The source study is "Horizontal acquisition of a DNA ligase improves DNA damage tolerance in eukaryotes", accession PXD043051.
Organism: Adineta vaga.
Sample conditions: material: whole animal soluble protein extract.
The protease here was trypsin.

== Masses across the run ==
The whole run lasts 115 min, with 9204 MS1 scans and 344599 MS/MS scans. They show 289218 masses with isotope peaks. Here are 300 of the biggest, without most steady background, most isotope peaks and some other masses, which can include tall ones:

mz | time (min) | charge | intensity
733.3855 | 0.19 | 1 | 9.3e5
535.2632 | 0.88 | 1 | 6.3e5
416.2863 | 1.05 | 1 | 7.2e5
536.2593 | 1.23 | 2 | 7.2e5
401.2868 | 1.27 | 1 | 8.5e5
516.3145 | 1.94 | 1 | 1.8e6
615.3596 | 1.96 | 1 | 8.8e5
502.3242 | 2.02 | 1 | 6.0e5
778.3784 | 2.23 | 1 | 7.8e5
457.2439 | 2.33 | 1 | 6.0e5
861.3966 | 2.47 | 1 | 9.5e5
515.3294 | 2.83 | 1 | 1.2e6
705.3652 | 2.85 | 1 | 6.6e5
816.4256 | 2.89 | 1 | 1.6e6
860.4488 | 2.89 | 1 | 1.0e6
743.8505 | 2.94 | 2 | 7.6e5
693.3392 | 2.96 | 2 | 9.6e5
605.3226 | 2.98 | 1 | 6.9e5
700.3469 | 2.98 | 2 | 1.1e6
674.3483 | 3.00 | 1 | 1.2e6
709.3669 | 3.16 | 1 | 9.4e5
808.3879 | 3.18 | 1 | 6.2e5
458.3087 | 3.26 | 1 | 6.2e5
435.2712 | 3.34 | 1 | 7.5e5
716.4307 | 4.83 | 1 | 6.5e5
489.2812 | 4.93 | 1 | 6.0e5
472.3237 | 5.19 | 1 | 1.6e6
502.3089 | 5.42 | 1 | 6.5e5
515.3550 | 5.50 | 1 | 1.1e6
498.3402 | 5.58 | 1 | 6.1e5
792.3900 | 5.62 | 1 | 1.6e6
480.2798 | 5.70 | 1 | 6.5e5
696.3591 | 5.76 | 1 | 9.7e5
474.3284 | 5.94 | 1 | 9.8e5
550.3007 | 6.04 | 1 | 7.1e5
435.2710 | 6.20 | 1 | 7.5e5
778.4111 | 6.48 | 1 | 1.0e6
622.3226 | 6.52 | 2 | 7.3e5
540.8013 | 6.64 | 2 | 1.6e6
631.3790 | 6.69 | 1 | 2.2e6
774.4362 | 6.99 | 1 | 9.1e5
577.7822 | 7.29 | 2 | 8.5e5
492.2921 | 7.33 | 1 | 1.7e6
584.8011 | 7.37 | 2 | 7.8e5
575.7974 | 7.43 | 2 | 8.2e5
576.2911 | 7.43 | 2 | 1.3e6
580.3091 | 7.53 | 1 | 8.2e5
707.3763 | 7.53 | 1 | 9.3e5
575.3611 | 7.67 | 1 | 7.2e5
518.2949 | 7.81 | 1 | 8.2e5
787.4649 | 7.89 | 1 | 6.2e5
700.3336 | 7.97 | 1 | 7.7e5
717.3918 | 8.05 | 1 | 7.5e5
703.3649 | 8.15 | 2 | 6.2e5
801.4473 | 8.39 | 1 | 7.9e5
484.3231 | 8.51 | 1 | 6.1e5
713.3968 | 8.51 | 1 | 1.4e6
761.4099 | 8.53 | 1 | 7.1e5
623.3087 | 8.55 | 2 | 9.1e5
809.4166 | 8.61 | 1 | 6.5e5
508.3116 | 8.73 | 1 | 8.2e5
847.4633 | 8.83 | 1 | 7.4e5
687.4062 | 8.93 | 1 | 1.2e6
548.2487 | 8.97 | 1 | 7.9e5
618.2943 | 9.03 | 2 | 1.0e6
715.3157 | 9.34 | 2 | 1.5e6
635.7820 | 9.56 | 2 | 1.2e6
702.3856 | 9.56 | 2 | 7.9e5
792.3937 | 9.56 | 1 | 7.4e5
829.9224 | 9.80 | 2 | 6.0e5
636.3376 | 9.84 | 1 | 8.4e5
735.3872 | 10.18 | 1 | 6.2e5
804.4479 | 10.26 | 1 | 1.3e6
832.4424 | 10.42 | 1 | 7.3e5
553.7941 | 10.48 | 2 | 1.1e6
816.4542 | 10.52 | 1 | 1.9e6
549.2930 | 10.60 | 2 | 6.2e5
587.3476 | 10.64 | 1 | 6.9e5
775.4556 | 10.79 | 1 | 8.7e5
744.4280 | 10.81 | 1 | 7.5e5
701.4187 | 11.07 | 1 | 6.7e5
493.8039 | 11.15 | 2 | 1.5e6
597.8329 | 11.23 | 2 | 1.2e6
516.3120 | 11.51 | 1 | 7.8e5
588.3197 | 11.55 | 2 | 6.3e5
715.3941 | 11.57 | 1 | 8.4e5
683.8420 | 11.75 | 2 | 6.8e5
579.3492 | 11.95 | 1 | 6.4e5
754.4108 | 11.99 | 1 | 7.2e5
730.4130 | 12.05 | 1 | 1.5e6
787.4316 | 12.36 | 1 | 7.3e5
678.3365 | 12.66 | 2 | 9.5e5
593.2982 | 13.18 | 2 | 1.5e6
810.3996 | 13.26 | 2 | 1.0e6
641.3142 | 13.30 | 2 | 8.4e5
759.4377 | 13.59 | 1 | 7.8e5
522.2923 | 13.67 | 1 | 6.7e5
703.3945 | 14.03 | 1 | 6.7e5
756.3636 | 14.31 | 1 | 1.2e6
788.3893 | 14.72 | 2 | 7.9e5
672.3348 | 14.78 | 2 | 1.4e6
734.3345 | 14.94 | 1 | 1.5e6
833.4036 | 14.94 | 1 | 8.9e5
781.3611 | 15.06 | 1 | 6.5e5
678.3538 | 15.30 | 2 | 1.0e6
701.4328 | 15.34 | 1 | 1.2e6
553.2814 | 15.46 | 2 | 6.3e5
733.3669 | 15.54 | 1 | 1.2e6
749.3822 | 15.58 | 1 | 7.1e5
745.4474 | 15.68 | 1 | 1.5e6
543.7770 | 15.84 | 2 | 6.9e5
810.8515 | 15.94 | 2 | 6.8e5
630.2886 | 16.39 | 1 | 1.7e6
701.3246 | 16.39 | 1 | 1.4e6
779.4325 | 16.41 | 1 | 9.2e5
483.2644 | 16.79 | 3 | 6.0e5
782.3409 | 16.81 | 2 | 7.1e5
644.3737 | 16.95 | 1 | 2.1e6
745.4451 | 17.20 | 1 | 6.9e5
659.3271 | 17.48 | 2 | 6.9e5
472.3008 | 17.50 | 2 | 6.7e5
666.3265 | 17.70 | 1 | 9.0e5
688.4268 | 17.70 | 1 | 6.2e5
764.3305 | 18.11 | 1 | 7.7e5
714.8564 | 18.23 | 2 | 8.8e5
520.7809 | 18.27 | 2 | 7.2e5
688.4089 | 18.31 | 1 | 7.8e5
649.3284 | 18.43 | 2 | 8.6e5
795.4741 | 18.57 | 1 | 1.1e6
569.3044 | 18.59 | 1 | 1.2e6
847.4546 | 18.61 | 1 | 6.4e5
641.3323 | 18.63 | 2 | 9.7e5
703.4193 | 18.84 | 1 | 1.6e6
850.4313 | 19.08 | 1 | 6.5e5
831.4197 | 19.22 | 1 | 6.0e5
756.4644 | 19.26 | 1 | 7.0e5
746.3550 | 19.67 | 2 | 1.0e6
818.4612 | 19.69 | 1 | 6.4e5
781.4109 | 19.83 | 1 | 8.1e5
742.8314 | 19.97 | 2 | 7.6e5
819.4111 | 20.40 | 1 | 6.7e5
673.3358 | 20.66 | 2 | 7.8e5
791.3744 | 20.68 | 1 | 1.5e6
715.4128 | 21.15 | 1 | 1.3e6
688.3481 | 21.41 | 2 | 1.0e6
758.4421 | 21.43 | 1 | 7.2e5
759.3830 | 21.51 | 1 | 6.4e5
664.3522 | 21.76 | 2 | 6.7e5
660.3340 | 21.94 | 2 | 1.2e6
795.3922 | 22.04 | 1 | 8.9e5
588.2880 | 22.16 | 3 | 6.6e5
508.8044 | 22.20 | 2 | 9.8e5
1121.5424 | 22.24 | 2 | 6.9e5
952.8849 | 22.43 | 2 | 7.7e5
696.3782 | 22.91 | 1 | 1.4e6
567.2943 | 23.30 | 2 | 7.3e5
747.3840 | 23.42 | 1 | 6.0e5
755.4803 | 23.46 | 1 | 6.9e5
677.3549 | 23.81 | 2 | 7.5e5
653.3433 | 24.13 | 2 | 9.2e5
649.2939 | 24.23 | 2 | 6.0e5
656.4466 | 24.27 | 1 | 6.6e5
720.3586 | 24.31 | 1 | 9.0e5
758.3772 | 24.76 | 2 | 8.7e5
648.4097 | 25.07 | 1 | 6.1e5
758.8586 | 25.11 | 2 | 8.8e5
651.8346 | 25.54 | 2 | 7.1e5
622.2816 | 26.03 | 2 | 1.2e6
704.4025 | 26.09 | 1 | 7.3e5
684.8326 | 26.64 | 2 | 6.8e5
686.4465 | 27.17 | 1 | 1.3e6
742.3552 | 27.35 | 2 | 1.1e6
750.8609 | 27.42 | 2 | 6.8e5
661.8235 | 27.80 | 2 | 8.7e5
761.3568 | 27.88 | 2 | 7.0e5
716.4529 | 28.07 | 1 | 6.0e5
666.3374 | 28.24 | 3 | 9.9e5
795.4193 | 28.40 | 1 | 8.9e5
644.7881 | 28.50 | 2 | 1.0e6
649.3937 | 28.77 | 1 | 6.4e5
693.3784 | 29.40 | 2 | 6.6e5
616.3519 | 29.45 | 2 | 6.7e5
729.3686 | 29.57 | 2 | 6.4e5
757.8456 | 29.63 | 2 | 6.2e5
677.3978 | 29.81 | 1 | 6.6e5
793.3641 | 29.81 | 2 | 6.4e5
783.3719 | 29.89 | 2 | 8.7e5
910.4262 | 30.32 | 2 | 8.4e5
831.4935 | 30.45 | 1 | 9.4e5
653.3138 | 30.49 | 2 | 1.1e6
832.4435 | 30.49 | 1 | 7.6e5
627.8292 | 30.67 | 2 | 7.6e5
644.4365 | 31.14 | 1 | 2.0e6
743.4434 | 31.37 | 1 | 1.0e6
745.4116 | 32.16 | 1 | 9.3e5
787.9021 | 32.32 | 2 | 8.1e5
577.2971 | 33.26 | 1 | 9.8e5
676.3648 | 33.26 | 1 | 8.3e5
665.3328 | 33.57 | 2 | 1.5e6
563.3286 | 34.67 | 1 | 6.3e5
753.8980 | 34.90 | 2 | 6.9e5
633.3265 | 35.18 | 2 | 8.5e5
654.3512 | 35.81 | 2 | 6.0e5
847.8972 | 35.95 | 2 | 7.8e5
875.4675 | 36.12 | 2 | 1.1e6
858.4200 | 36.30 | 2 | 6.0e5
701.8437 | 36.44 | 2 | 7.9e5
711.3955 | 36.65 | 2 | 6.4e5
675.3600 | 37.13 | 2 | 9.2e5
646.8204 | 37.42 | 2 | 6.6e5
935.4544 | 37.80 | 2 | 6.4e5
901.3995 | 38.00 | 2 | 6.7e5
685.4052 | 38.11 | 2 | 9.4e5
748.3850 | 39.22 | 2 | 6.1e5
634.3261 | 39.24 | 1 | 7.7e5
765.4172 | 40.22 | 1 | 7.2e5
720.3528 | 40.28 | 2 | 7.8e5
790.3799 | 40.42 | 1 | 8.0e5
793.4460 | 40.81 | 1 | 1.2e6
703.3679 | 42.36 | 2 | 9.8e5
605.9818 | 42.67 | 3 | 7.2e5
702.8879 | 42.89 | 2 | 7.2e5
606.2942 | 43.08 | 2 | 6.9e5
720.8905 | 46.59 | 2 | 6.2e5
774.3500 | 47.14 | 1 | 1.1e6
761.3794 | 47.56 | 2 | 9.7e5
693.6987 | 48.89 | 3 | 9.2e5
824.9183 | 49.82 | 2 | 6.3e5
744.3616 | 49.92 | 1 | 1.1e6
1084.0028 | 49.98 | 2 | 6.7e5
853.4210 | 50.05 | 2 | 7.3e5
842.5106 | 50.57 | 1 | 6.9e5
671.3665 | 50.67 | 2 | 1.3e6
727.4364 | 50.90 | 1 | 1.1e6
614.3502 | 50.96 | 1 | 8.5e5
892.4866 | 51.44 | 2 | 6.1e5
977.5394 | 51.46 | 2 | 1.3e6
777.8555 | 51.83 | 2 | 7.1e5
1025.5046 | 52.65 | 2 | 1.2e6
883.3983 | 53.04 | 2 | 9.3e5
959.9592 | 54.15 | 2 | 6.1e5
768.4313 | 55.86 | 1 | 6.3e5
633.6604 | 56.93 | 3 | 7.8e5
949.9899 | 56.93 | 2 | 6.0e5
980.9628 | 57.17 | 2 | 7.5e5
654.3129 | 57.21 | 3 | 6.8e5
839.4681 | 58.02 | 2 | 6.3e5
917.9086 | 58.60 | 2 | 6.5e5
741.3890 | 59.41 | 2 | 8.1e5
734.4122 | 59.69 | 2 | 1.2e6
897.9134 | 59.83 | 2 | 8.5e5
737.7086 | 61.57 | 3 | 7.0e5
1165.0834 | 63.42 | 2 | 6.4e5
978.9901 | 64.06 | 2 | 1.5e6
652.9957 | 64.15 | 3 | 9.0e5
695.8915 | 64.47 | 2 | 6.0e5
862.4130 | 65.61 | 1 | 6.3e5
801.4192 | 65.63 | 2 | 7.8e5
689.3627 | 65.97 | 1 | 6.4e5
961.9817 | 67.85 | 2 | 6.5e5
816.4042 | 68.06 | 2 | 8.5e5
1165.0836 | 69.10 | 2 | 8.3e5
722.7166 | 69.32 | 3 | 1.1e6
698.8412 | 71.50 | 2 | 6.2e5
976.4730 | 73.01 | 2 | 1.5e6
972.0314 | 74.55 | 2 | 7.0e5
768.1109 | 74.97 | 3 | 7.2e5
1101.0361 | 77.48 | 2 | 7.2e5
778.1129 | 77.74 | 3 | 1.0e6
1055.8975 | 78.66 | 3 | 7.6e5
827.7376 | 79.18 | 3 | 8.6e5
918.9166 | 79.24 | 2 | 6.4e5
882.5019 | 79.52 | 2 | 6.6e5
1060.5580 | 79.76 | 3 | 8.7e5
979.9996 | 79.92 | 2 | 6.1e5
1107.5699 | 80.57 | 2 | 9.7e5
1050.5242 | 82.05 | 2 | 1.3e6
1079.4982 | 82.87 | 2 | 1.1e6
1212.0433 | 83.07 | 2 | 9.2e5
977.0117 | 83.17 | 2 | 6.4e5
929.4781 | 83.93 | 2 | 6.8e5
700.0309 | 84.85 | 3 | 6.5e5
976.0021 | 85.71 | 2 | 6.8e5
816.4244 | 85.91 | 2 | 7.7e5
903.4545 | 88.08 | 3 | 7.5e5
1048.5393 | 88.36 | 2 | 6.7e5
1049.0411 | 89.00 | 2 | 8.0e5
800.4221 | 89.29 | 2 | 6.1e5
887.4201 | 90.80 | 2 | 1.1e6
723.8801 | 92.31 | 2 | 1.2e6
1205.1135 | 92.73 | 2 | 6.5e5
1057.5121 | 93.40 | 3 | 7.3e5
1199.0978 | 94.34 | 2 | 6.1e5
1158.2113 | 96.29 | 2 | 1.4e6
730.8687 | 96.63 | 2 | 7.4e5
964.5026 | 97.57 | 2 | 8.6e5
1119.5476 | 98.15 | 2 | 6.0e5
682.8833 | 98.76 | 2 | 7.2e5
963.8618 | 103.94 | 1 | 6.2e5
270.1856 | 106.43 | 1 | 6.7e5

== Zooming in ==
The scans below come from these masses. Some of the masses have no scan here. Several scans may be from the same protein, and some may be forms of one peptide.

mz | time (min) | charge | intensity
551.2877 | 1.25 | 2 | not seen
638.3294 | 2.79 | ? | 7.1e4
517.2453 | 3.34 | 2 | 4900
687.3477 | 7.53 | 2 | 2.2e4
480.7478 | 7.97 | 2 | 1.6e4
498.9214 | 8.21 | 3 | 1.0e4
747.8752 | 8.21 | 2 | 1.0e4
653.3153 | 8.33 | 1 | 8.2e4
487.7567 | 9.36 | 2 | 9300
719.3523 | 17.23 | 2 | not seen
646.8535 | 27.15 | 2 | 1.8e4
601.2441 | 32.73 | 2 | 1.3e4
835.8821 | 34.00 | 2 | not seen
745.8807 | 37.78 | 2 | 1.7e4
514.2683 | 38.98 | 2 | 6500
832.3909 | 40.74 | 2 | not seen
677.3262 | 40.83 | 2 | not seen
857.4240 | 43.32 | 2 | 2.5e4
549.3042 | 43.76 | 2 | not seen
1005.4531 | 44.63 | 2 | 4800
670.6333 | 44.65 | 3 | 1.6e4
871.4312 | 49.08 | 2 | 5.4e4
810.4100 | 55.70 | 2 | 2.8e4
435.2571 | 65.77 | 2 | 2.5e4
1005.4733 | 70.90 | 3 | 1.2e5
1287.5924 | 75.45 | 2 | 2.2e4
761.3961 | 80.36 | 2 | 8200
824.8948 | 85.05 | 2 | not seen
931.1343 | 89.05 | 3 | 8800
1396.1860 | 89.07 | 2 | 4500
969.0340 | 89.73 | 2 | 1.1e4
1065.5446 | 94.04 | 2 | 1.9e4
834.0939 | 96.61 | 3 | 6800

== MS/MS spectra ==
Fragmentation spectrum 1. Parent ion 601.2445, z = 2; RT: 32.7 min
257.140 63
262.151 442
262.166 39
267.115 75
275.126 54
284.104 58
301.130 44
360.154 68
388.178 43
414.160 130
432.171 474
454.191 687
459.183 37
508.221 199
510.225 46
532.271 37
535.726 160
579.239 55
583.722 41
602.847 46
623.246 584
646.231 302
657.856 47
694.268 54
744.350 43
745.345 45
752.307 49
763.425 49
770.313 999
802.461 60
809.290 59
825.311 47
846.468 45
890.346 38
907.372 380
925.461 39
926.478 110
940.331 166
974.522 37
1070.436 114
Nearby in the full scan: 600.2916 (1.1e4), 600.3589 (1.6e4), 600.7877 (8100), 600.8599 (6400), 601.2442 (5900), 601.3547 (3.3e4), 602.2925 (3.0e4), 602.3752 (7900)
Fragment assignments: {"y6": 770.313, "y7^2": 454.191, "y5": 623.246, "b3": 432.171, "y2": 262.151, "y7": 907.372, "y4": 508.221, "b7": 940.331, "b3-18": 414.160, "a2": 267.115, "y3-17": 360.154, "b4": 579.239, "b5": 694.268, "y6-18": 752.307, "b6": 825.311, "y7-17": 890.346}
Top hit: M[+15.9949]FHFDMDSR - almost certain, 99%

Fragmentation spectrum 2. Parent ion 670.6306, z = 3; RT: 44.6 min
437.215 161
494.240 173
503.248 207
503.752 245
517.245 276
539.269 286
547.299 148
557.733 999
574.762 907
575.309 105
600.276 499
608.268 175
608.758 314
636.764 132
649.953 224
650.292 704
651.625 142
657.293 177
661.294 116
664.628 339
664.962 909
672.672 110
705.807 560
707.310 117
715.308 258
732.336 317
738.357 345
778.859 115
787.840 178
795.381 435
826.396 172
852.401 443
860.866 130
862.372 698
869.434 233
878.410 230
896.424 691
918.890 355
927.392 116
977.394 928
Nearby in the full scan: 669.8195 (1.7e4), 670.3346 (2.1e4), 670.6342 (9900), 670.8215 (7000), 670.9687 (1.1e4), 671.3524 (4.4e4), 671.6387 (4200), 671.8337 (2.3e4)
Fragment assignments: {"y8^2": 557.733, "y7": 977.394, "p-17^3": 664.962, "b10^2": 574.762, "y6": 862.372, "b8": 896.424, "b12^2": 705.807, "y4": 600.276, "b7": 795.381, "y15-17^2": 918.890, "b6": 738.357, "p-18^3": 664.628, "b9^2": 517.245, "y5": 715.308, "b8-18": 878.410, "y3": 437.215, "y10^2": 636.764, "b14^2": 860.866, "y15^2": 927.392}
Top hit: RPYSAYGTHDFDYFDR - almost certain, 99%

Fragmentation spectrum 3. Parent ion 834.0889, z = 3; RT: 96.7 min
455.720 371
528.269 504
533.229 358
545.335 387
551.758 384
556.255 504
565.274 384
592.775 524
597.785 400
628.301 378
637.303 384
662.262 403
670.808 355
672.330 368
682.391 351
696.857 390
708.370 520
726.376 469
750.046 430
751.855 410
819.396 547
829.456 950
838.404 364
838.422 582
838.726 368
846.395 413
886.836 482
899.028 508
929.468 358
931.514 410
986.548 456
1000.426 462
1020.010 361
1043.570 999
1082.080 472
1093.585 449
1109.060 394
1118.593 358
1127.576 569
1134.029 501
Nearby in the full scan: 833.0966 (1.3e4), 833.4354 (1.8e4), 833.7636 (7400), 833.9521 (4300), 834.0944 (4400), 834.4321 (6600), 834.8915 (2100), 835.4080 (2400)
Fragment assignments: nothing assigned
Top hit: unassigned

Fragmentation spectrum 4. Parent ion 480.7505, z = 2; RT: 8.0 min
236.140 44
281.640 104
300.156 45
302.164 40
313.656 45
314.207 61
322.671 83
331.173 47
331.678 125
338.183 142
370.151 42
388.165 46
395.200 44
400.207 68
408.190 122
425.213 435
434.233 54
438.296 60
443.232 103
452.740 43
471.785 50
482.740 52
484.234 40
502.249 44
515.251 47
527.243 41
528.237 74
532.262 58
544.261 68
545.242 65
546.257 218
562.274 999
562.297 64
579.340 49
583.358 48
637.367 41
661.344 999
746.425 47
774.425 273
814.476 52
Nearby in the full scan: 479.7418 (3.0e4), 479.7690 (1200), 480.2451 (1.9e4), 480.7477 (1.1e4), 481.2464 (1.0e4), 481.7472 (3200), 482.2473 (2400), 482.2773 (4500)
Fragment assignments: {"y4": 562.274, "y5": 661.344, "y3": 425.213, "y6": 774.425, "y2": 338.183, "y3-17": 408.190, "y4^2": 281.640, "y7-18^2": 443.232, "y4-18": 544.261, "y4-17": 545.242, "y5^2": 331.173, "internal HSY": 388.165, "b3": 300.156, "internal HSY-18": 370.151}
Top hit: GEIVHSYR - highly likely, 90%

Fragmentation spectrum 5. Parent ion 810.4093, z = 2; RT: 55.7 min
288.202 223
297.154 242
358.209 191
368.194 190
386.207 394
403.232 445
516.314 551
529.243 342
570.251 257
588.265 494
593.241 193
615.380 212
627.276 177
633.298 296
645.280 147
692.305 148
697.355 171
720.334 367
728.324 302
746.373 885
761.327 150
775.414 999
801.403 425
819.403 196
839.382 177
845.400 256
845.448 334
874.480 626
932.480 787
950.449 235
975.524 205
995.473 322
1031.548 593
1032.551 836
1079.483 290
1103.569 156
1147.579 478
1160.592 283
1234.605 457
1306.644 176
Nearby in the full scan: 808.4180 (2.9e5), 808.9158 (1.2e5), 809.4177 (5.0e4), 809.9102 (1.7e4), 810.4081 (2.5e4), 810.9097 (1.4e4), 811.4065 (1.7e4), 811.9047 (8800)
Fragment assignments: {"y6": 775.414, "y9": 1032.551, "y7": 874.480, "y4": 516.314, "b7": 588.265, "y10": 1147.579, "y11": 1234.605, "y3": 403.232, "p-18^2": 801.403, "b5": 386.207, "b9-18": 728.324, "b7-18": 570.251, "b10": 845.400, "b4-18": 297.154, "y2": 288.202, "y5": 615.380, "y8": 975.524, "a5": 358.209, "b5-18": 368.194, "b8-18": 627.276, "b8": 645.280}
Top hit: VGASASDGTVC[+57.0215]VLDLR - almost certain, 99%

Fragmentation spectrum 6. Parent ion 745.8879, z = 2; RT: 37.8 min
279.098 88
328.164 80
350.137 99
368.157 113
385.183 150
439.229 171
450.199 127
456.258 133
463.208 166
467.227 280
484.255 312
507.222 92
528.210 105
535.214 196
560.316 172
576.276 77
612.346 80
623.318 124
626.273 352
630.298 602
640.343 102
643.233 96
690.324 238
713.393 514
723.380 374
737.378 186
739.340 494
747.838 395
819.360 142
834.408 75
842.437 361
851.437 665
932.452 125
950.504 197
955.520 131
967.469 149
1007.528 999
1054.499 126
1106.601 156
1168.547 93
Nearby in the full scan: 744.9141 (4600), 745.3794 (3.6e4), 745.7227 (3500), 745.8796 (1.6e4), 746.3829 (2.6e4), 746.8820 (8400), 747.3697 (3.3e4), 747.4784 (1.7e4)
Fragment assignments: {"y9": 1007.528, "y7": 851.437, "y6": 723.380, "b5": 484.255, "b5-17": 467.227, "y8": 950.504, "p-17^2": 737.378, "y5": 560.316, "y10": 1106.601, "b4": 385.183, "a5": 456.258, "b7-17": 623.318, "b4-17": 368.157, "b7": 640.343, "a7": 612.346, "internal VNN": 328.164, "y7-17": 834.408}
Top hit: GVNNVGVQYNGLTR - highly likely, 90%

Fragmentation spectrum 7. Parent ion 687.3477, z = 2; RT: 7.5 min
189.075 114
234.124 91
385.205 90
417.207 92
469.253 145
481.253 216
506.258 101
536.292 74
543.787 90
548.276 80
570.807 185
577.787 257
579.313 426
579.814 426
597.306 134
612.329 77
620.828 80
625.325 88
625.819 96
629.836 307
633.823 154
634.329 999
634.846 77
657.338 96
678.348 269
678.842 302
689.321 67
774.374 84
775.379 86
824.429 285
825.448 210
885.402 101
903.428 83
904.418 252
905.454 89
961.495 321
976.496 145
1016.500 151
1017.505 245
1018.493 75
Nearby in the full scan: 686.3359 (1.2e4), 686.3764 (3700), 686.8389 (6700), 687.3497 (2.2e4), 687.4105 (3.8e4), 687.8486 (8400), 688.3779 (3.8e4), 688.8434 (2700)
Fragment assignments: {"y10^2": 579.313, "y10^2 isotope": 579.814, "y8": 961.495, "y11^2": 629.836, "p-17^2": 678.842, "y7": 824.429, "p-18^2": 678.348, "y8^2": 481.253, "y10-17^2": 570.807, "y4": 469.253, "b9": 976.496, "y5": 597.306, "b8": 905.454, "b10-18^2": 548.276, "y11-18^2": 620.828}
Top hit: DTPVHNLQAHNK - almost certain, 99%

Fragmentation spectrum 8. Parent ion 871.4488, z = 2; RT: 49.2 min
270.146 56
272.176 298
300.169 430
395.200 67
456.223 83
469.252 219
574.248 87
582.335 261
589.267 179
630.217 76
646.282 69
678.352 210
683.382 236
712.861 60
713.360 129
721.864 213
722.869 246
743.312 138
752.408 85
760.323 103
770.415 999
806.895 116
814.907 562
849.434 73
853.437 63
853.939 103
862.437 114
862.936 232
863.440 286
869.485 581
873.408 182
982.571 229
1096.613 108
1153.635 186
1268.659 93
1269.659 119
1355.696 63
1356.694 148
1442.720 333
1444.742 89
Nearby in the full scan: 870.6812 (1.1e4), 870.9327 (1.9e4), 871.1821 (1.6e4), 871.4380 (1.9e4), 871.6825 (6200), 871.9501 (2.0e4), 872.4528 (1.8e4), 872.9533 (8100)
Fragment assignments: {"y7": 770.415, "y8": 869.485, "y15^2": 814.907, "b2": 300.169, "y14": 1442.720, "a2": 272.176, "p-17^2 isotope": 863.440, "y5": 582.335, "y6": 683.382, "p-17^2": 862.936, "y9": 982.571, "y4": 469.252, "y14^2": 721.864, "y13^2": 678.352, "y11": 1153.635, "b8": 873.408, "b5": 589.267, "y14-17^2": 713.360, "y12 isotope": 1269.659, "p-18^2": 862.437, "y10": 1096.613, "b7": 760.323, "y12": 1268.659, "y7-18": 752.408, "b4-18": 456.223, "b6": 646.282, "y3-17": 395.200, "y13": 1355.696, "y14-18^2": 712.861}
Top hit: IWSSDGNLVSTLGQHK - almost certain, 99%

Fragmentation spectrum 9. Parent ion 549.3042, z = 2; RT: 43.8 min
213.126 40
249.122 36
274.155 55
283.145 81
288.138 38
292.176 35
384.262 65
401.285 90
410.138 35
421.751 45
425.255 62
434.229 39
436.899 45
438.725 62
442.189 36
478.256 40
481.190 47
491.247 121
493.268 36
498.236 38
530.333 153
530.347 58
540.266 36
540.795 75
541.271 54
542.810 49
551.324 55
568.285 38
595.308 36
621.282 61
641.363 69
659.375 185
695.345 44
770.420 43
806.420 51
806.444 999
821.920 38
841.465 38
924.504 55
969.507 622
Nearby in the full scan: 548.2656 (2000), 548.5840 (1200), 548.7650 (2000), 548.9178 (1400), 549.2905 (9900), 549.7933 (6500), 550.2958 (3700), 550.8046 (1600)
Fragment assignments: {"y6": 806.444, "y7": 969.507, "y5": 659.375, "y4": 530.333, "y3": 401.285, "p-17^2": 540.795, "y5-18": 641.363, "y3-17": 384.262, "b2-18": 274.155, "b4": 568.285}
Top hit: KYFEELLR - highly likely, 95%

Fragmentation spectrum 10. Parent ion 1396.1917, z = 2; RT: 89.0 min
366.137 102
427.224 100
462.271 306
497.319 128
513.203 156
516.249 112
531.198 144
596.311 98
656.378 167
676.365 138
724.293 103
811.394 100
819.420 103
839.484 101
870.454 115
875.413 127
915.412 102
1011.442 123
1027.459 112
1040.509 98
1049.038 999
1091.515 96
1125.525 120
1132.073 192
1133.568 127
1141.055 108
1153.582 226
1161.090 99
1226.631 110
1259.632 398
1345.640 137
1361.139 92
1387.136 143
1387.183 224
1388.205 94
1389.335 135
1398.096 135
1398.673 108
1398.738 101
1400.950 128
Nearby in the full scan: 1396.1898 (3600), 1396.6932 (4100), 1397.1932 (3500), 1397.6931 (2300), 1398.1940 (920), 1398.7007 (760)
Fragment assignments: {"y25^2": 1259.632, "y4": 462.271, "y11": 1153.582, "p-18^2": 1387.183, "y22^2": 1132.073, "b10-18": 1011.442, "b9": 915.412, "y7": 811.394, "y10": 1040.509}
Top hit: WSPTGPGTMNPNATLLLASASFDSTVR - highly likely, 90%

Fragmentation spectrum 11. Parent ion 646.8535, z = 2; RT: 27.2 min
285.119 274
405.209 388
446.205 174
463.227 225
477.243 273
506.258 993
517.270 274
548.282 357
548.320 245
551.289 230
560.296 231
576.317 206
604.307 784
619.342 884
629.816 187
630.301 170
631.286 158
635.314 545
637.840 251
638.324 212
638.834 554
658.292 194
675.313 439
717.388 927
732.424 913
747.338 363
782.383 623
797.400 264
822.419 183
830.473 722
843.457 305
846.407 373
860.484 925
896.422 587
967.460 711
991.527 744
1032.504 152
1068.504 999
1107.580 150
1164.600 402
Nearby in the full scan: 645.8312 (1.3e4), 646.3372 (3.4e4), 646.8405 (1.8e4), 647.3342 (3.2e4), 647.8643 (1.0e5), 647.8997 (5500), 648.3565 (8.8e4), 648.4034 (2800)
Fragment assignments: {"y7": 717.388, "y6": 604.307, "y8": 830.473, "y11": 1164.600, "y5": 517.270, "p-18^2": 637.840, "a5": 548.320, "b11-17^2": 551.289, "b4": 463.227, "b5": 576.317, "b4-17": 446.205, "y10": 1107.580}
Top hit: KGNYILSAGVDR - almost certain, 99%

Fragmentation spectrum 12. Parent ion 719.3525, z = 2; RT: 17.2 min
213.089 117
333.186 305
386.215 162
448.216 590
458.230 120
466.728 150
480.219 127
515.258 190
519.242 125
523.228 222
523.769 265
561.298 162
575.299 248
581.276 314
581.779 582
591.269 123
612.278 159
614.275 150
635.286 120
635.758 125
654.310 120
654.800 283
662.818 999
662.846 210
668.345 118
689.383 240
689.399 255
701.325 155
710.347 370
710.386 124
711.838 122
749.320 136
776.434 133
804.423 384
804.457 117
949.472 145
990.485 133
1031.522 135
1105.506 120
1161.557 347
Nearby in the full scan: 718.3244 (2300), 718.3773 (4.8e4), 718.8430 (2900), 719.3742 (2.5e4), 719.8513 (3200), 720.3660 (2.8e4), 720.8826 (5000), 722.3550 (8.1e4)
Fragment assignments: {"y11^2": 662.818, "y4": 448.216, "y7": 804.423, "p-18^2": 710.347, "y10": 1161.557, "y10^2": 581.276, "y3": 333.186, "y9^2": 523.769, "y6": 689.399, "y9-17^2": 515.258, "y5": 561.298, "b6": 749.320, "b8": 990.485, "y8-17^2": 458.230, "b9": 1105.506}
Top hit: IYDNQDKIDASR - almost certain, 99%

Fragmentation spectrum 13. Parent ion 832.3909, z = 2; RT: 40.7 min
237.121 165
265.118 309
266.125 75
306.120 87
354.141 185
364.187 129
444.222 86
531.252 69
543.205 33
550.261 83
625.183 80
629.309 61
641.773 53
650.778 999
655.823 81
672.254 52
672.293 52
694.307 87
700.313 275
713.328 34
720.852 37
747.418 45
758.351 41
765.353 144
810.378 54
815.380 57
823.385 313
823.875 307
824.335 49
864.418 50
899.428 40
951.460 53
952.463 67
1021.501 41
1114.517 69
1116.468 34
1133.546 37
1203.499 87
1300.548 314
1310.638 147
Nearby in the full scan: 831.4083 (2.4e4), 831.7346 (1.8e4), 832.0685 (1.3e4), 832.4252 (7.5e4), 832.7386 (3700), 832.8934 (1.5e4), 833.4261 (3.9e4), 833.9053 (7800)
Fragment assignments: {"p-18^2": 823.385, "p-17^2": 823.875, "b3": 354.141, "y12": 1310.638, "y7": 765.353, "y4": 444.222, "b5": 550.261, "y12^2": 655.823, "y10": 1114.517, "y5": 531.252, "y9": 951.460, "y8": 864.418, "b8": 899.428, "b6": 713.328}
Top hit: HSEPVYSVSFSPDGR - almost certain, 99%

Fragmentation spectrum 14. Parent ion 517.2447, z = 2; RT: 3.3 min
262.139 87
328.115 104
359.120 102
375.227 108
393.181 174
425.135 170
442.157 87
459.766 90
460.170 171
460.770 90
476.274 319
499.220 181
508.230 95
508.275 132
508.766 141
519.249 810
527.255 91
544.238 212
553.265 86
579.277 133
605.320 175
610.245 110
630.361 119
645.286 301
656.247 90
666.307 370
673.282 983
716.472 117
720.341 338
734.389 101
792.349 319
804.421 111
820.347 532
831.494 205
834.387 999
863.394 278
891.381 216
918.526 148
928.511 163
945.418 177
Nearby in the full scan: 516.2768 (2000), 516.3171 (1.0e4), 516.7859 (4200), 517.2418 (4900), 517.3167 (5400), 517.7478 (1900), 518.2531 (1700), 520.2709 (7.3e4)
Fragment assignments: {"y7": 834.387, "y6": 720.341, "y4": 476.274, "y8-17": 945.418, "y5": 605.320, "internal NDET": 460.170, "y3": 375.227, "internal NDE": 359.120, "p-18^2": 508.230, "y2": 262.139}
Top hit: AQNDETLDK - almost certain, 98%

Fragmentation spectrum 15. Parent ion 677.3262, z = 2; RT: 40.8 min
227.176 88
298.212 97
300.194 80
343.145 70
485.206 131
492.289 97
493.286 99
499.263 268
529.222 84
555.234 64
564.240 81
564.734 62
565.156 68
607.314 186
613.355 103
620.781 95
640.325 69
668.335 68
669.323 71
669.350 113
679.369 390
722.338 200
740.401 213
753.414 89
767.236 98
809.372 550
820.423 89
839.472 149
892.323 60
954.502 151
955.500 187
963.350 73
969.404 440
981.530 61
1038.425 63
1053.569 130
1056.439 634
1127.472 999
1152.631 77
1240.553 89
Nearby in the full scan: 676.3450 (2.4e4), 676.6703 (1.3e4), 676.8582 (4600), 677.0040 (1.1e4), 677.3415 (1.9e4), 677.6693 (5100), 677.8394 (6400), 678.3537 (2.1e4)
Fragment assignments: {"y10": 1127.472, "y9": 1056.439, "y7": 809.372, "y8": 969.404, "y6": 722.338, "y5": 607.314, "y8^2": 485.206, "y4": 492.289, "b3": 298.212, "y11^2": 620.781, "y11": 1240.553, "b2": 227.176, "y10^2": 564.240, "y10-18^2": 555.234, "y9-18": 1038.425}
Top hit: LLASC[+57.0215]SDDMTLK - almost certain, 99%

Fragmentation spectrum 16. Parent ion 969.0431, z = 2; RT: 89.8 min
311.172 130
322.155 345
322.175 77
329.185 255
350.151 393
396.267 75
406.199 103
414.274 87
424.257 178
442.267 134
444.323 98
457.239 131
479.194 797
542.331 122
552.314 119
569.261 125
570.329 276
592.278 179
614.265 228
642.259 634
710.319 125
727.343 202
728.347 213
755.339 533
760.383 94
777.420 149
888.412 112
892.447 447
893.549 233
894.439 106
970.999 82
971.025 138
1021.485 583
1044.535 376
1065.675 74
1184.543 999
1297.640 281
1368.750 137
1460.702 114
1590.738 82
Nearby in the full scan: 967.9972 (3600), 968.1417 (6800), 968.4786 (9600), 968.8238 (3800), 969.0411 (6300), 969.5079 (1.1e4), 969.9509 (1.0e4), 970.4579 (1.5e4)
Fragment assignments: {"y9": 1044.535, "b5": 570.329, "b3": 329.185, "b8": 893.549, "b4-18": 424.257, "b4": 442.267, "b3-18": 311.172, "a5": 542.331, "b5-18": 552.314, "a4": 414.274}
Top hit: LNTIQPIIPDTWDIGIK - highly likely, 90%
Looks chimeric with: YWEYIYEDSMDLIAK (2+, m/z 969.95): b2 350.151, y4 444.323, b3 479.194, b4 642.259, b5 755.339, y7 777.420, y8 892.447, y9 1021.485, y11 1297.640, y12 1460.702

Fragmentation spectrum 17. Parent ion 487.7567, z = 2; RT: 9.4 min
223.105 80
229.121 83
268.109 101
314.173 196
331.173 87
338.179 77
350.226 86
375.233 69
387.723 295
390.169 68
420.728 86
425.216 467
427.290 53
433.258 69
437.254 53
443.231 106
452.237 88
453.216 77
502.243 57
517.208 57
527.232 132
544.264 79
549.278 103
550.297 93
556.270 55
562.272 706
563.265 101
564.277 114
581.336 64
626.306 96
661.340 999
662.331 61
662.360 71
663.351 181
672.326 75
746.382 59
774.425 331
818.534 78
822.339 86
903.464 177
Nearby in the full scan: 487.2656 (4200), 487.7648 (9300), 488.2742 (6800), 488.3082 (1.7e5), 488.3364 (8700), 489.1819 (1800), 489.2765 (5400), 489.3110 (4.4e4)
Fragment assignments: {"y5": 661.340, "y4": 562.272, "y3": 425.216, "y6": 774.425, "b3": 314.173, "y7": 903.464, "y7-18^2": 443.231, "b5": 550.297, "y7^2": 452.237, "y5^2": 331.173, "y4-18": 544.264, "y2": 338.179}
Top hit: AEIVHSYR - almost certain, 99%

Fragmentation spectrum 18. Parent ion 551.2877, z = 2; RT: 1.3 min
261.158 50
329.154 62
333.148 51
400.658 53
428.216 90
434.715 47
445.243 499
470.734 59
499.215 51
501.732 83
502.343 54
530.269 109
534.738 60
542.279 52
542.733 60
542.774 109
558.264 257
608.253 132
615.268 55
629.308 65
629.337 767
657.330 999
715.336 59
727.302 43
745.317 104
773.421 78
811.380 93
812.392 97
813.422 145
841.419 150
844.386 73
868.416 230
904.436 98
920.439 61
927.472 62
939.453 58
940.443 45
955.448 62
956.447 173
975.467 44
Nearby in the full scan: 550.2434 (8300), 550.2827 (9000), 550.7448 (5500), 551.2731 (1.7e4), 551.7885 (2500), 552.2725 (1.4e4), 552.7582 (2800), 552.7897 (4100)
Fragment assignments: {"b6": 657.330, "a6": 629.337, "y4": 445.243, "b5": 558.264, "b8": 841.419, "a8": 813.422, "p-17^2": 542.774, "a5": 530.269, "y4-17": 428.216, "y7": 773.421, "b3": 329.154, "a9": 927.472, "b9": 955.448, "p-18^2": 542.279, "y2": 261.158}
Top hit: RGDTQVPSNK - almost certain, 99%

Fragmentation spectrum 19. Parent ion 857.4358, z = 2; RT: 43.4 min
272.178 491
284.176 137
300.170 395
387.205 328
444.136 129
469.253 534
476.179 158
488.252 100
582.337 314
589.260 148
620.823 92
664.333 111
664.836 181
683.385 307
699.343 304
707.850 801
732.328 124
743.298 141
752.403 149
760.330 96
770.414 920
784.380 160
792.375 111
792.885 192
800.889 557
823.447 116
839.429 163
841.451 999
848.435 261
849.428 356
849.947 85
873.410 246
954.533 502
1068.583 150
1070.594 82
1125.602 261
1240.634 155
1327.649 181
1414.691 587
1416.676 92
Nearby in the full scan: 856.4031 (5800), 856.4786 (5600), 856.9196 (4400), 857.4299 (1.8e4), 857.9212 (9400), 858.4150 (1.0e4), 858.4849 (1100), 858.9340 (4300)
Fragment assignments: {"y8": 841.451, "y7": 770.414, "y14^2": 707.850, "y14": 1414.691, "y15^2": 800.889, "y4": 469.253, "y9": 954.533, "a2": 272.178, "b2": 300.170, "b3": 387.205, "y5": 582.337, "y6": 683.385, "y14-17^2": 699.343, "y11": 1125.602, "p-18^2": 848.435, "b8": 873.410, "y13": 1327.649, "b15^2": 784.380, "internal WSSD": 476.179, "y12": 1240.634, "y10": 1068.583, "y7-18": 752.403, "b5": 589.260, "b7-17": 743.298, "y2": 284.176, "a7": 732.328, "y8-18": 823.447, "y13^2": 664.333, "y15-17^2": 792.375, "b7": 760.330, "y12^2": 620.823}
Top hit: IWSSDGNLASTLGQHK - almost certain, 99%

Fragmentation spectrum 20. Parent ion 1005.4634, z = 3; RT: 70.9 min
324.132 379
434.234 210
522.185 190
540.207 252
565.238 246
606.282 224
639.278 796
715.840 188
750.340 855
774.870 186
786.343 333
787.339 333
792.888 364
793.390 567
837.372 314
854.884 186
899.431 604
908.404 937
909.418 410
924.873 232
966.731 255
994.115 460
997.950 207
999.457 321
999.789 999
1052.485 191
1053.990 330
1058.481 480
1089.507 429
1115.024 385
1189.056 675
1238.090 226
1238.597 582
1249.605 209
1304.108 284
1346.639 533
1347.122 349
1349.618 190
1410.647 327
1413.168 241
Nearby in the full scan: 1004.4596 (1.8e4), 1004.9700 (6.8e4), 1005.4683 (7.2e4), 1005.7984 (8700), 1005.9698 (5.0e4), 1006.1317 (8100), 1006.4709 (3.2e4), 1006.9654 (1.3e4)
Fragment assignments: {"p-17^3": 999.789, "y10": 908.404, "y8": 750.340, "b6": 639.278, "b8": 899.431, "y23^2 isotope": 1238.597, "y16^2 isotope": 793.390, "y20^2": 1058.481, "b19^2": 1089.507, "y21^2": 1115.024, "b3": 324.132, "y16^2": 792.888, "b7": 786.343, "b7 isotope": 787.339, "b18^2": 1053.990, "y26^2": 1410.647, "p-18^3": 999.457, "y9": 837.372, "b5": 540.207, "y23^2": 1238.090, "y6": 606.282, "y4": 434.234, "y13": 1249.605}
Top hit: GHESEVFIC[+57.0215]AWNPTHDLLASGSGDSTAR - highly likely, 90%

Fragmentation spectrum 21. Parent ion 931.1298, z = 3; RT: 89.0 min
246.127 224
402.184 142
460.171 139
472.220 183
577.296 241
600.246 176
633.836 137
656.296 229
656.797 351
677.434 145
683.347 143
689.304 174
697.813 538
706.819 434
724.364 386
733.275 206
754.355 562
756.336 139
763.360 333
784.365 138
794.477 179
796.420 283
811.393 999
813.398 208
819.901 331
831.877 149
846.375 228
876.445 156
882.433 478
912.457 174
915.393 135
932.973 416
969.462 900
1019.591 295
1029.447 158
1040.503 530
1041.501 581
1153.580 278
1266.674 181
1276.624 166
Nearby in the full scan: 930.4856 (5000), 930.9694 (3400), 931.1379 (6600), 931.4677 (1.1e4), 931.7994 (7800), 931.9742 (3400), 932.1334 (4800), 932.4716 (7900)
The same neutral mass as scan 10, in a different charge state and at about the same time. Recurring here: scan 10's b9, y7, y10 and y11.
Fragment assignments: {"y7": 811.393, "y9": 969.462, "y10 isotope": 1041.501, "y10": 1040.503, "y8": 882.433, "y6": 724.364, "y11": 1153.580, "y5": 577.296, "a2": 246.127, "b4": 472.220, "y12": 1266.674, "b10": 1029.447, "b8": 784.365, "y12^2": 633.836, "b9": 915.393}
Top hit: WSPTGPGTMNPNATLLLASASFDSTVR - highly likely, 90%

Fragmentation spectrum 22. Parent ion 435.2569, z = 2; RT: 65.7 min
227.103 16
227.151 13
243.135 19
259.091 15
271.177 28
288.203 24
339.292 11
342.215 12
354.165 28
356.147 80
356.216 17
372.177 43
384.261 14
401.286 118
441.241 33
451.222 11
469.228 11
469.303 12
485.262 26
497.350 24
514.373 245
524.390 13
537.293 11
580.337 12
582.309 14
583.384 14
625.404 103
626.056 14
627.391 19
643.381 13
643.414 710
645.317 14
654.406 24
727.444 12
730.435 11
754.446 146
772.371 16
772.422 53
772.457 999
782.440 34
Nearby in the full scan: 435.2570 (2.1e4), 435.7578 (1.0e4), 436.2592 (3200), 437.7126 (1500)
Fragment assignments: {"y6": 772.457, "y5": 643.414, "y4": 514.373, "y6-18": 754.446, "y3": 401.286, "y5-18": 625.404, "b3": 356.147, "internal EEI": 372.177, "internal EEI-18": 354.165, "y2-17": 271.177, "internal EEII": 485.262, "y4-17": 497.350, "y2": 288.203, "internal EI": 243.135, "internal EII": 356.216, "b2": 227.103, "internal EE": 259.091, "b5": 582.309, "y3-17": 384.261, "internal EIIL": 469.303, "b4-18": 451.222, "b4": 469.228}
Top hit: PEEIILR - about even, 60%; EPEIILR - less likely, 10%

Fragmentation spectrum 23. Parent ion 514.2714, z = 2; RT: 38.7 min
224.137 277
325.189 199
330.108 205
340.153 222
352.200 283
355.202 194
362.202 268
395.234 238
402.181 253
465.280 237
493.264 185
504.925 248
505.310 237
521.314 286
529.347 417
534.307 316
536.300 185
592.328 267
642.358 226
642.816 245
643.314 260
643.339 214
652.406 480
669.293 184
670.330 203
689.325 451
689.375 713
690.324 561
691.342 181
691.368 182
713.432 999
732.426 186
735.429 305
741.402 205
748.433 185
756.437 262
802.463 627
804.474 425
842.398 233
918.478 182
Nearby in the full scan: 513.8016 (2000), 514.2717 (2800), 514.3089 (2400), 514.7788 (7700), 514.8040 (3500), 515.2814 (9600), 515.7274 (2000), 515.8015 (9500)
Fragment assignments: {"y6": 689.375, "y7": 802.463, "y5": 529.347, "b6": 669.293}
Top hit: QD[-18.0106]LC[+57.0215]VAALR - highly likely, 90%

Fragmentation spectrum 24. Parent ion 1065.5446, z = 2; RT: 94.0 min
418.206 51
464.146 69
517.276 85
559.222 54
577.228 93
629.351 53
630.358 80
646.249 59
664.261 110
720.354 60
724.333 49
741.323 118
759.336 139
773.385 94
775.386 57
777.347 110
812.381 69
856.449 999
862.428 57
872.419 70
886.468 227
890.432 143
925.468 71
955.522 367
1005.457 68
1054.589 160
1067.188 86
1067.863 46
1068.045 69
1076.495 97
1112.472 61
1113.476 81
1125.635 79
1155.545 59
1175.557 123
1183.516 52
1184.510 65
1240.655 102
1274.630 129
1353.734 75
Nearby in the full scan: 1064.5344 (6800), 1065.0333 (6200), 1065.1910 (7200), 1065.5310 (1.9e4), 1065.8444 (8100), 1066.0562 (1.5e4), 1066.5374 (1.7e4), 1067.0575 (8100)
Fragment assignments: {"y7": 856.449, "y8": 955.522, "y9": 1054.589, "b8": 890.432, "b7-18": 759.336, "b12": 1274.630, "b11": 1175.557, "b7": 777.347, "b6": 664.261, "y11": 1240.655, "b10": 1076.495, "b5": 577.228, "y4": 517.276, "y5": 630.358, "y10": 1125.635, "y12": 1353.734, "b8-18": 872.419, "b4": 464.146, "b9": 1005.457, "b6-18": 646.249, "b5-18": 559.222, "y3": 418.206}
Top hit: TC[+57.0215]DSLSLIDAVVPEIVENR - almost certain, 99%

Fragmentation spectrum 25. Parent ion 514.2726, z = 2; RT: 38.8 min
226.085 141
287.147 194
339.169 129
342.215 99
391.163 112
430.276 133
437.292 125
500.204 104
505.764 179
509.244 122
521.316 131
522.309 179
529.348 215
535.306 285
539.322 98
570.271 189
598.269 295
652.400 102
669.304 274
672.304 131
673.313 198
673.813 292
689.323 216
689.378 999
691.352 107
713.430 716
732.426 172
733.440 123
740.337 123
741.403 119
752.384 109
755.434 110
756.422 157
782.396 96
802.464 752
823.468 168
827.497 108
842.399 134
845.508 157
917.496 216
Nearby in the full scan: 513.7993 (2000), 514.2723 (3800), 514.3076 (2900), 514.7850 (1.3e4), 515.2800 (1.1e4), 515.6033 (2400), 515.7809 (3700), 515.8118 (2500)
The same precursor as scan 23 and at about the same time. The peaks in common include scan 23's b6, y5, y6 and y7.
Fragment assignments: {"y6": 689.378, "y7": 802.464, "b5": 598.269, "b6": 669.304, "y5": 529.348, "a5": 570.271, "p-17^2": 505.764, "b2": 226.085, "y4": 430.276, "b3": 339.169, "b7": 740.337, "y3-17": 342.215}
Top hit: QD[-18.0106]LC[+57.0215]VAALR - more likely than not, 80%

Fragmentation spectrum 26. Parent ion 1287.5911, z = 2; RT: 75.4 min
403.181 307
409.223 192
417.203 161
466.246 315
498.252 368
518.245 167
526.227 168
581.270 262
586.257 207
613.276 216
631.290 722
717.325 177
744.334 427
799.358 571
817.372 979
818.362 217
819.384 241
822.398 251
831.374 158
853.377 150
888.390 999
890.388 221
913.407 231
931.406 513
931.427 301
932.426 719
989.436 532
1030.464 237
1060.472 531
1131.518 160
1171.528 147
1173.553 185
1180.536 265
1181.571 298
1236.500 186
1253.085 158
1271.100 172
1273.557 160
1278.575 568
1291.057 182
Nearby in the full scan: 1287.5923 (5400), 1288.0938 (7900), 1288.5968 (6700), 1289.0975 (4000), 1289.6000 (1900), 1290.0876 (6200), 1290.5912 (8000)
Fragment assignments: {"y8": 888.390, "b7": 817.372, "b6": 631.290, "b7-18": 799.358, "p-18^2": 1278.575, "y9": 989.436, "y10": 1060.472, "b8": 931.406, "y6": 744.334, "b5-18": 498.252, "y4": 466.246, "b4": 403.181, "y22^2": 1180.536, "y5": 581.270, "y16^2": 822.398, "b8-18": 913.407, "b6-18": 613.276, "y3": 409.223, "y11": 1173.553, "b12": 1273.557, "y7": 831.374, "y22-18^2": 1171.528}
Top hit: DVTSLDWNPSGTQLATGSYDGYAR - almost certain, 99%

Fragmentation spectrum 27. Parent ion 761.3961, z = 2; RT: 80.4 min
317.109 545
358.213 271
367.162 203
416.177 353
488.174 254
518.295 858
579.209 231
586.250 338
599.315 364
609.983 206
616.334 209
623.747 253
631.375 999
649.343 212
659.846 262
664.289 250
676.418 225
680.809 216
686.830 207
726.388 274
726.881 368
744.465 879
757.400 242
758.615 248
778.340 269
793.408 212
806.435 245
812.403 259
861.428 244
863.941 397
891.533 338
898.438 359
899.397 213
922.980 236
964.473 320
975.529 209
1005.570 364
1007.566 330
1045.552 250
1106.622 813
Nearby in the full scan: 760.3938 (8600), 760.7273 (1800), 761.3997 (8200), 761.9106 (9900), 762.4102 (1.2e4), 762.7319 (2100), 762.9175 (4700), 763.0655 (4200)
Fragment assignments: {"y5": 631.375, "y6": 744.465, "y4": 518.295, "y9": 1106.622, "b3": 317.109, "y8": 1005.570, "b4": 416.177, "y7": 891.533, "b7": 778.340}
Top hit: NSDVTNFILTLER - almost certain, 99%

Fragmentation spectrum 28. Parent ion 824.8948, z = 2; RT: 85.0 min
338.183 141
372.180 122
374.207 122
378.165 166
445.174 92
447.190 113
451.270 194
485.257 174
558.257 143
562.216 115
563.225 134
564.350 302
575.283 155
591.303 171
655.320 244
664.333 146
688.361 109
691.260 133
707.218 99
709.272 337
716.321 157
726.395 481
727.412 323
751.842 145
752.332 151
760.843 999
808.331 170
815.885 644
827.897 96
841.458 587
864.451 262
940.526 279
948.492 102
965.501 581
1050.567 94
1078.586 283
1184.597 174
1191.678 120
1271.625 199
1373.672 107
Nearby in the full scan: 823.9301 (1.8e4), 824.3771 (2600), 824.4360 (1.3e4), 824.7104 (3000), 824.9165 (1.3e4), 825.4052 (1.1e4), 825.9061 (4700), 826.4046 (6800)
Fragment assignments: {"p-18^2": 815.885, "y6": 841.458, "b6": 709.272, "y5": 727.412, "y4": 564.350, "y7": 940.526, "y10": 1271.625, "y3": 451.270, "y9": 1184.597, "b7": 808.331, "b3": 378.165, "y2": 338.183, "b6-18": 691.260, "b5-18": 562.216, "b4-18": 447.190}
Top hit: [+42.0106]-SFTSDEVNYLIYR - almost certain, 99%

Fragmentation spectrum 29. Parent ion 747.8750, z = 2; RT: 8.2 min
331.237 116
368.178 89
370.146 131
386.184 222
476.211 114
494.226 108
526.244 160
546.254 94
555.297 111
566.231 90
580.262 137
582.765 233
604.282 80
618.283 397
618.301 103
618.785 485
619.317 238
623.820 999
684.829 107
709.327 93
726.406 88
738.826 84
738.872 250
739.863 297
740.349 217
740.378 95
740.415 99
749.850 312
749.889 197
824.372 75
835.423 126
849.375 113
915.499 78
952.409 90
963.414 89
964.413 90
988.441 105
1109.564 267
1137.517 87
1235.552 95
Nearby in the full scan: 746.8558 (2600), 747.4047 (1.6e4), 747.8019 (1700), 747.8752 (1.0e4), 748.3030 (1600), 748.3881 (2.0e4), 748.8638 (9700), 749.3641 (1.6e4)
Fragment assignments: {"y11^2": 623.820, "b11^2 isotope": 618.785, "b11^2": 618.283, "y10": 1109.564, "p-18^2": 738.872, "b10^2": 582.765, "b3": 386.184, "b5": 580.262, "y3": 331.237, "b8^2": 476.211, "y10^2": 555.297, "b11": 1235.552, "b3-18": 368.178, "y8": 915.499}
Top hit: TFHGHQNEVNAIK - almost certain, 99%

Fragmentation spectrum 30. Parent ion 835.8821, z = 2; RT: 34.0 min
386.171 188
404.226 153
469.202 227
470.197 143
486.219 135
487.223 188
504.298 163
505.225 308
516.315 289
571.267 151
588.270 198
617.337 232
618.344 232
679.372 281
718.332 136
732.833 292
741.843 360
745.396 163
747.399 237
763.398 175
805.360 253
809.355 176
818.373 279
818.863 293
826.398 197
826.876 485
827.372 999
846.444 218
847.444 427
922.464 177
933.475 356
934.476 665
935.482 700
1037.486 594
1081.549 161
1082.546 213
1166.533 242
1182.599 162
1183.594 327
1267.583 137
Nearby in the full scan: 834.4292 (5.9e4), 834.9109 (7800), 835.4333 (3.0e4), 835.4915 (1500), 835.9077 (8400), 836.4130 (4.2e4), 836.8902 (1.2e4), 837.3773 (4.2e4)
Fragment assignments: {"p-17^2": 827.372, "y8": 1037.486, "p-18^2": 826.876, "y12^2": 741.843, "b5": 505.225, "y12-18^2": 732.833, "y4": 516.315, "y5": 679.372, "y9": 1166.533, "b4-18": 386.171, "y7": 922.464, "y10": 1267.583}
Top hit: STTNTEDDQYELVR - almost certain, 99%

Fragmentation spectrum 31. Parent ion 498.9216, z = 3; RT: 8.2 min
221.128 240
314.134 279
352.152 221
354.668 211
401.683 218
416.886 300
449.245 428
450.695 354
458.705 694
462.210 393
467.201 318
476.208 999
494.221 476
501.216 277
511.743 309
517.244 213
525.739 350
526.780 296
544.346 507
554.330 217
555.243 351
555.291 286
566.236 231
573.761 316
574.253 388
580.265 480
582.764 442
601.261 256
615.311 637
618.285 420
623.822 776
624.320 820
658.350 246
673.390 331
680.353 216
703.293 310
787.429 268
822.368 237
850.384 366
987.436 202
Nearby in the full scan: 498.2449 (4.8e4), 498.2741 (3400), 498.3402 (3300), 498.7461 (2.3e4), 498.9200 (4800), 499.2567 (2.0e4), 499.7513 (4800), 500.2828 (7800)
The same neutral mass as scan 29, in a different charge state and at about the same time. Recurring here: that scan's b5, b8^2, b10^2, b11^2, y10^2 and y11^2.
Fragment assignments: {"b8^2": 476.208, "y11^2 isotope": 624.320, "y11^2": 623.822, "y11-17^2": 615.311, "y5": 544.346, "b5": 580.265, "b10^2": 582.764, "y8-18^2": 449.245, "b11^2": 618.285, "b10-17^2": 574.253, "b9^2": 525.739, "y6": 673.390, "b8-18^2": 467.201, "b10-18^2": 573.761, "y9^2": 526.780, "y10^2": 555.291, "y7": 787.429, "a2": 221.128, "b7": 822.368, "b6^2": 354.668}
Top hit: TFHGHQNEVNAIK - almost certain, 99%

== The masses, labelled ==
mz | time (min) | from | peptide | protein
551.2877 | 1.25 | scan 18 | RGDTQVPSNK | Uncharacterized protein (A0A813R511)
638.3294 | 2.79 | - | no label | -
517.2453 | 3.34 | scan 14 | AQNDETLDK | Acyl-CoA dehydrogenase/oxidase C-terminal domain-containing protein (A0A813NDW4)
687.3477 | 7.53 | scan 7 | DTPVHNLQAHNK | Uncharacterized protein (A0A813R511)
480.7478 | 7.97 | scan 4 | GEIVHSYR | a variant or close relative of Uncharacterized protein (A0A813R511)
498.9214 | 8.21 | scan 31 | TFHGHQNEVNAIK | Uncharacterized protein (A0A813R511)
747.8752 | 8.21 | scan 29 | TFHGHQNEVNAIK | Uncharacterized protein (A0A813R511)
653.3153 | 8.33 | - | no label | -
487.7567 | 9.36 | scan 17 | AEIVHSYR | Uncharacterized protein (A0A813R511)
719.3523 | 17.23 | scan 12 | IYDNQDKIDASR | Acyl-CoA dehydrogenase/oxidase C-terminal domain-containing protein (A0A813NDW4)
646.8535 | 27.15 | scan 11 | KGNYILSAGVDR | Uncharacterized protein (A0A813R511)
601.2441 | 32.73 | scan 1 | M[+15.9949]FHFDMDSR | Acyl-CoA dehydrogenase/oxidase C-terminal domain-containing protein (A0A813NDW4)
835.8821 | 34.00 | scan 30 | STTNTEDDQYELVR | RUN domain-containing protein (A0A814AS79)
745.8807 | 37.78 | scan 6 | GVNNVGVQYNGLTR | a variant or close relative of Acyl-CoA dehydrogenase/oxidase C-terminal domain-containing protein (A0A813NDW4)
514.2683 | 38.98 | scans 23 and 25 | QD[-18.0106]LC[+57.0215]VAALR | Elongator complex protein 4 (A0A814DWJ5)
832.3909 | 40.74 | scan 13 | HSEPVYSVSFSPDGR | Uncharacterized protein (A0A813R511)
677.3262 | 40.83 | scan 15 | LLASC[+57.0215]SDDMTLK | Uncharacterized protein (A0A813R511)
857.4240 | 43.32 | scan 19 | IWSSDGNLASTLGQHK | a variant or close relative of Uncharacterized protein (A0A813R511)
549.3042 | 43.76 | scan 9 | KYFEELLR | RUN domain-containing protein (A0A814AS79)
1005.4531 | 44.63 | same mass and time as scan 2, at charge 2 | RPYSAYGTHDFDYFDR | Acyl-CoA dehydrogenase/oxidase C-terminal domain-containing protein (A0A813NDW4)
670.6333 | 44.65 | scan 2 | RPYSAYGTHDFDYFDR | Acyl-CoA dehydrogenase/oxidase C-terminal domain-containing protein (A0A813NDW4)
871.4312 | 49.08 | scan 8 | IWSSDGNLVSTLGQHK | Uncharacterized protein (A0A813R511)
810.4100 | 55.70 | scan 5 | VGASASDGTVC[+57.0215]VLDLR | Uncharacterized protein (A0A813R511)
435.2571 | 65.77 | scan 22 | PEEIILR (uncertain) | -
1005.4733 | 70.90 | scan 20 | GHESEVFIC[+57.0215]AWNPTHDLLASGSGDSTAR | Uncharacterized protein (A0A813R511)
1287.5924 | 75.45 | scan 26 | DVTSLDWNPSGTQLATGSYDGYAR | Uncharacterized protein (A0A813R511)
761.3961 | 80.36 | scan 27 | NSDVTNFILTLER | RUN domain-containing protein (A0A814AS79)
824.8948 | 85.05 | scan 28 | [+42.0106]-SFTSDEVNYLIYR | Uncharacterized protein (A0A813R511)
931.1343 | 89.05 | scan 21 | WSPTGPGTMNPNATLLLASASFDSTVR | Uncharacterized protein (A0A813R511)
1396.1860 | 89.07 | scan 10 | WSPTGPGTMNPNATLLLASASFDSTVR | Uncharacterized protein (A0A813R511)
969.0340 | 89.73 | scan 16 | LNTIQPIIPDTWDIGIK | Elongator complex protein 4 (A0A814DWJ5)
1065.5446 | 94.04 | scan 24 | TC[+57.0215]DSLSLIDAVVPEIVENR | Uncharacterized protein (A0A813R511)
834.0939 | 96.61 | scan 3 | no label | -

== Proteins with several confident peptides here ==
- Scans 1, 2, 6, 12 and 14: 5 peptides of Acyl-CoA dehydrogenase/oxidase C-terminal domain-containing protein (IZO911_LOCUS3297, A0A813NDW4, Adineta steineri) or of its close relatives.
- Scans 4, 5, 7, 8, 10, 11, 13, 15, 17, 18, 19, 20, 21, 24, 26, 28, 29 and 31: 16 peptides of Uncharacterized protein (QVE165_LOCUS2940, A0A813R511, Adineta steineri) or of its close relatives.
- Scans 9, 27 and 30: 3 peptides of RUN domain-containing protein (XAT740_LOCUS8929, A0A814AS79, Adineta ricciae). These scans cover residues 44-56, 250-257 and 390-403 of its 480 residues.
- Scans 16 and 23: 2 peptides of Elongator complex protein 4 (EDS130_LOCUS14640, A0A814DWJ5, Adineta ricciae). These scans cover residues 80-88 and 280-296 of its 338 residues. Scan 25 may belong here too.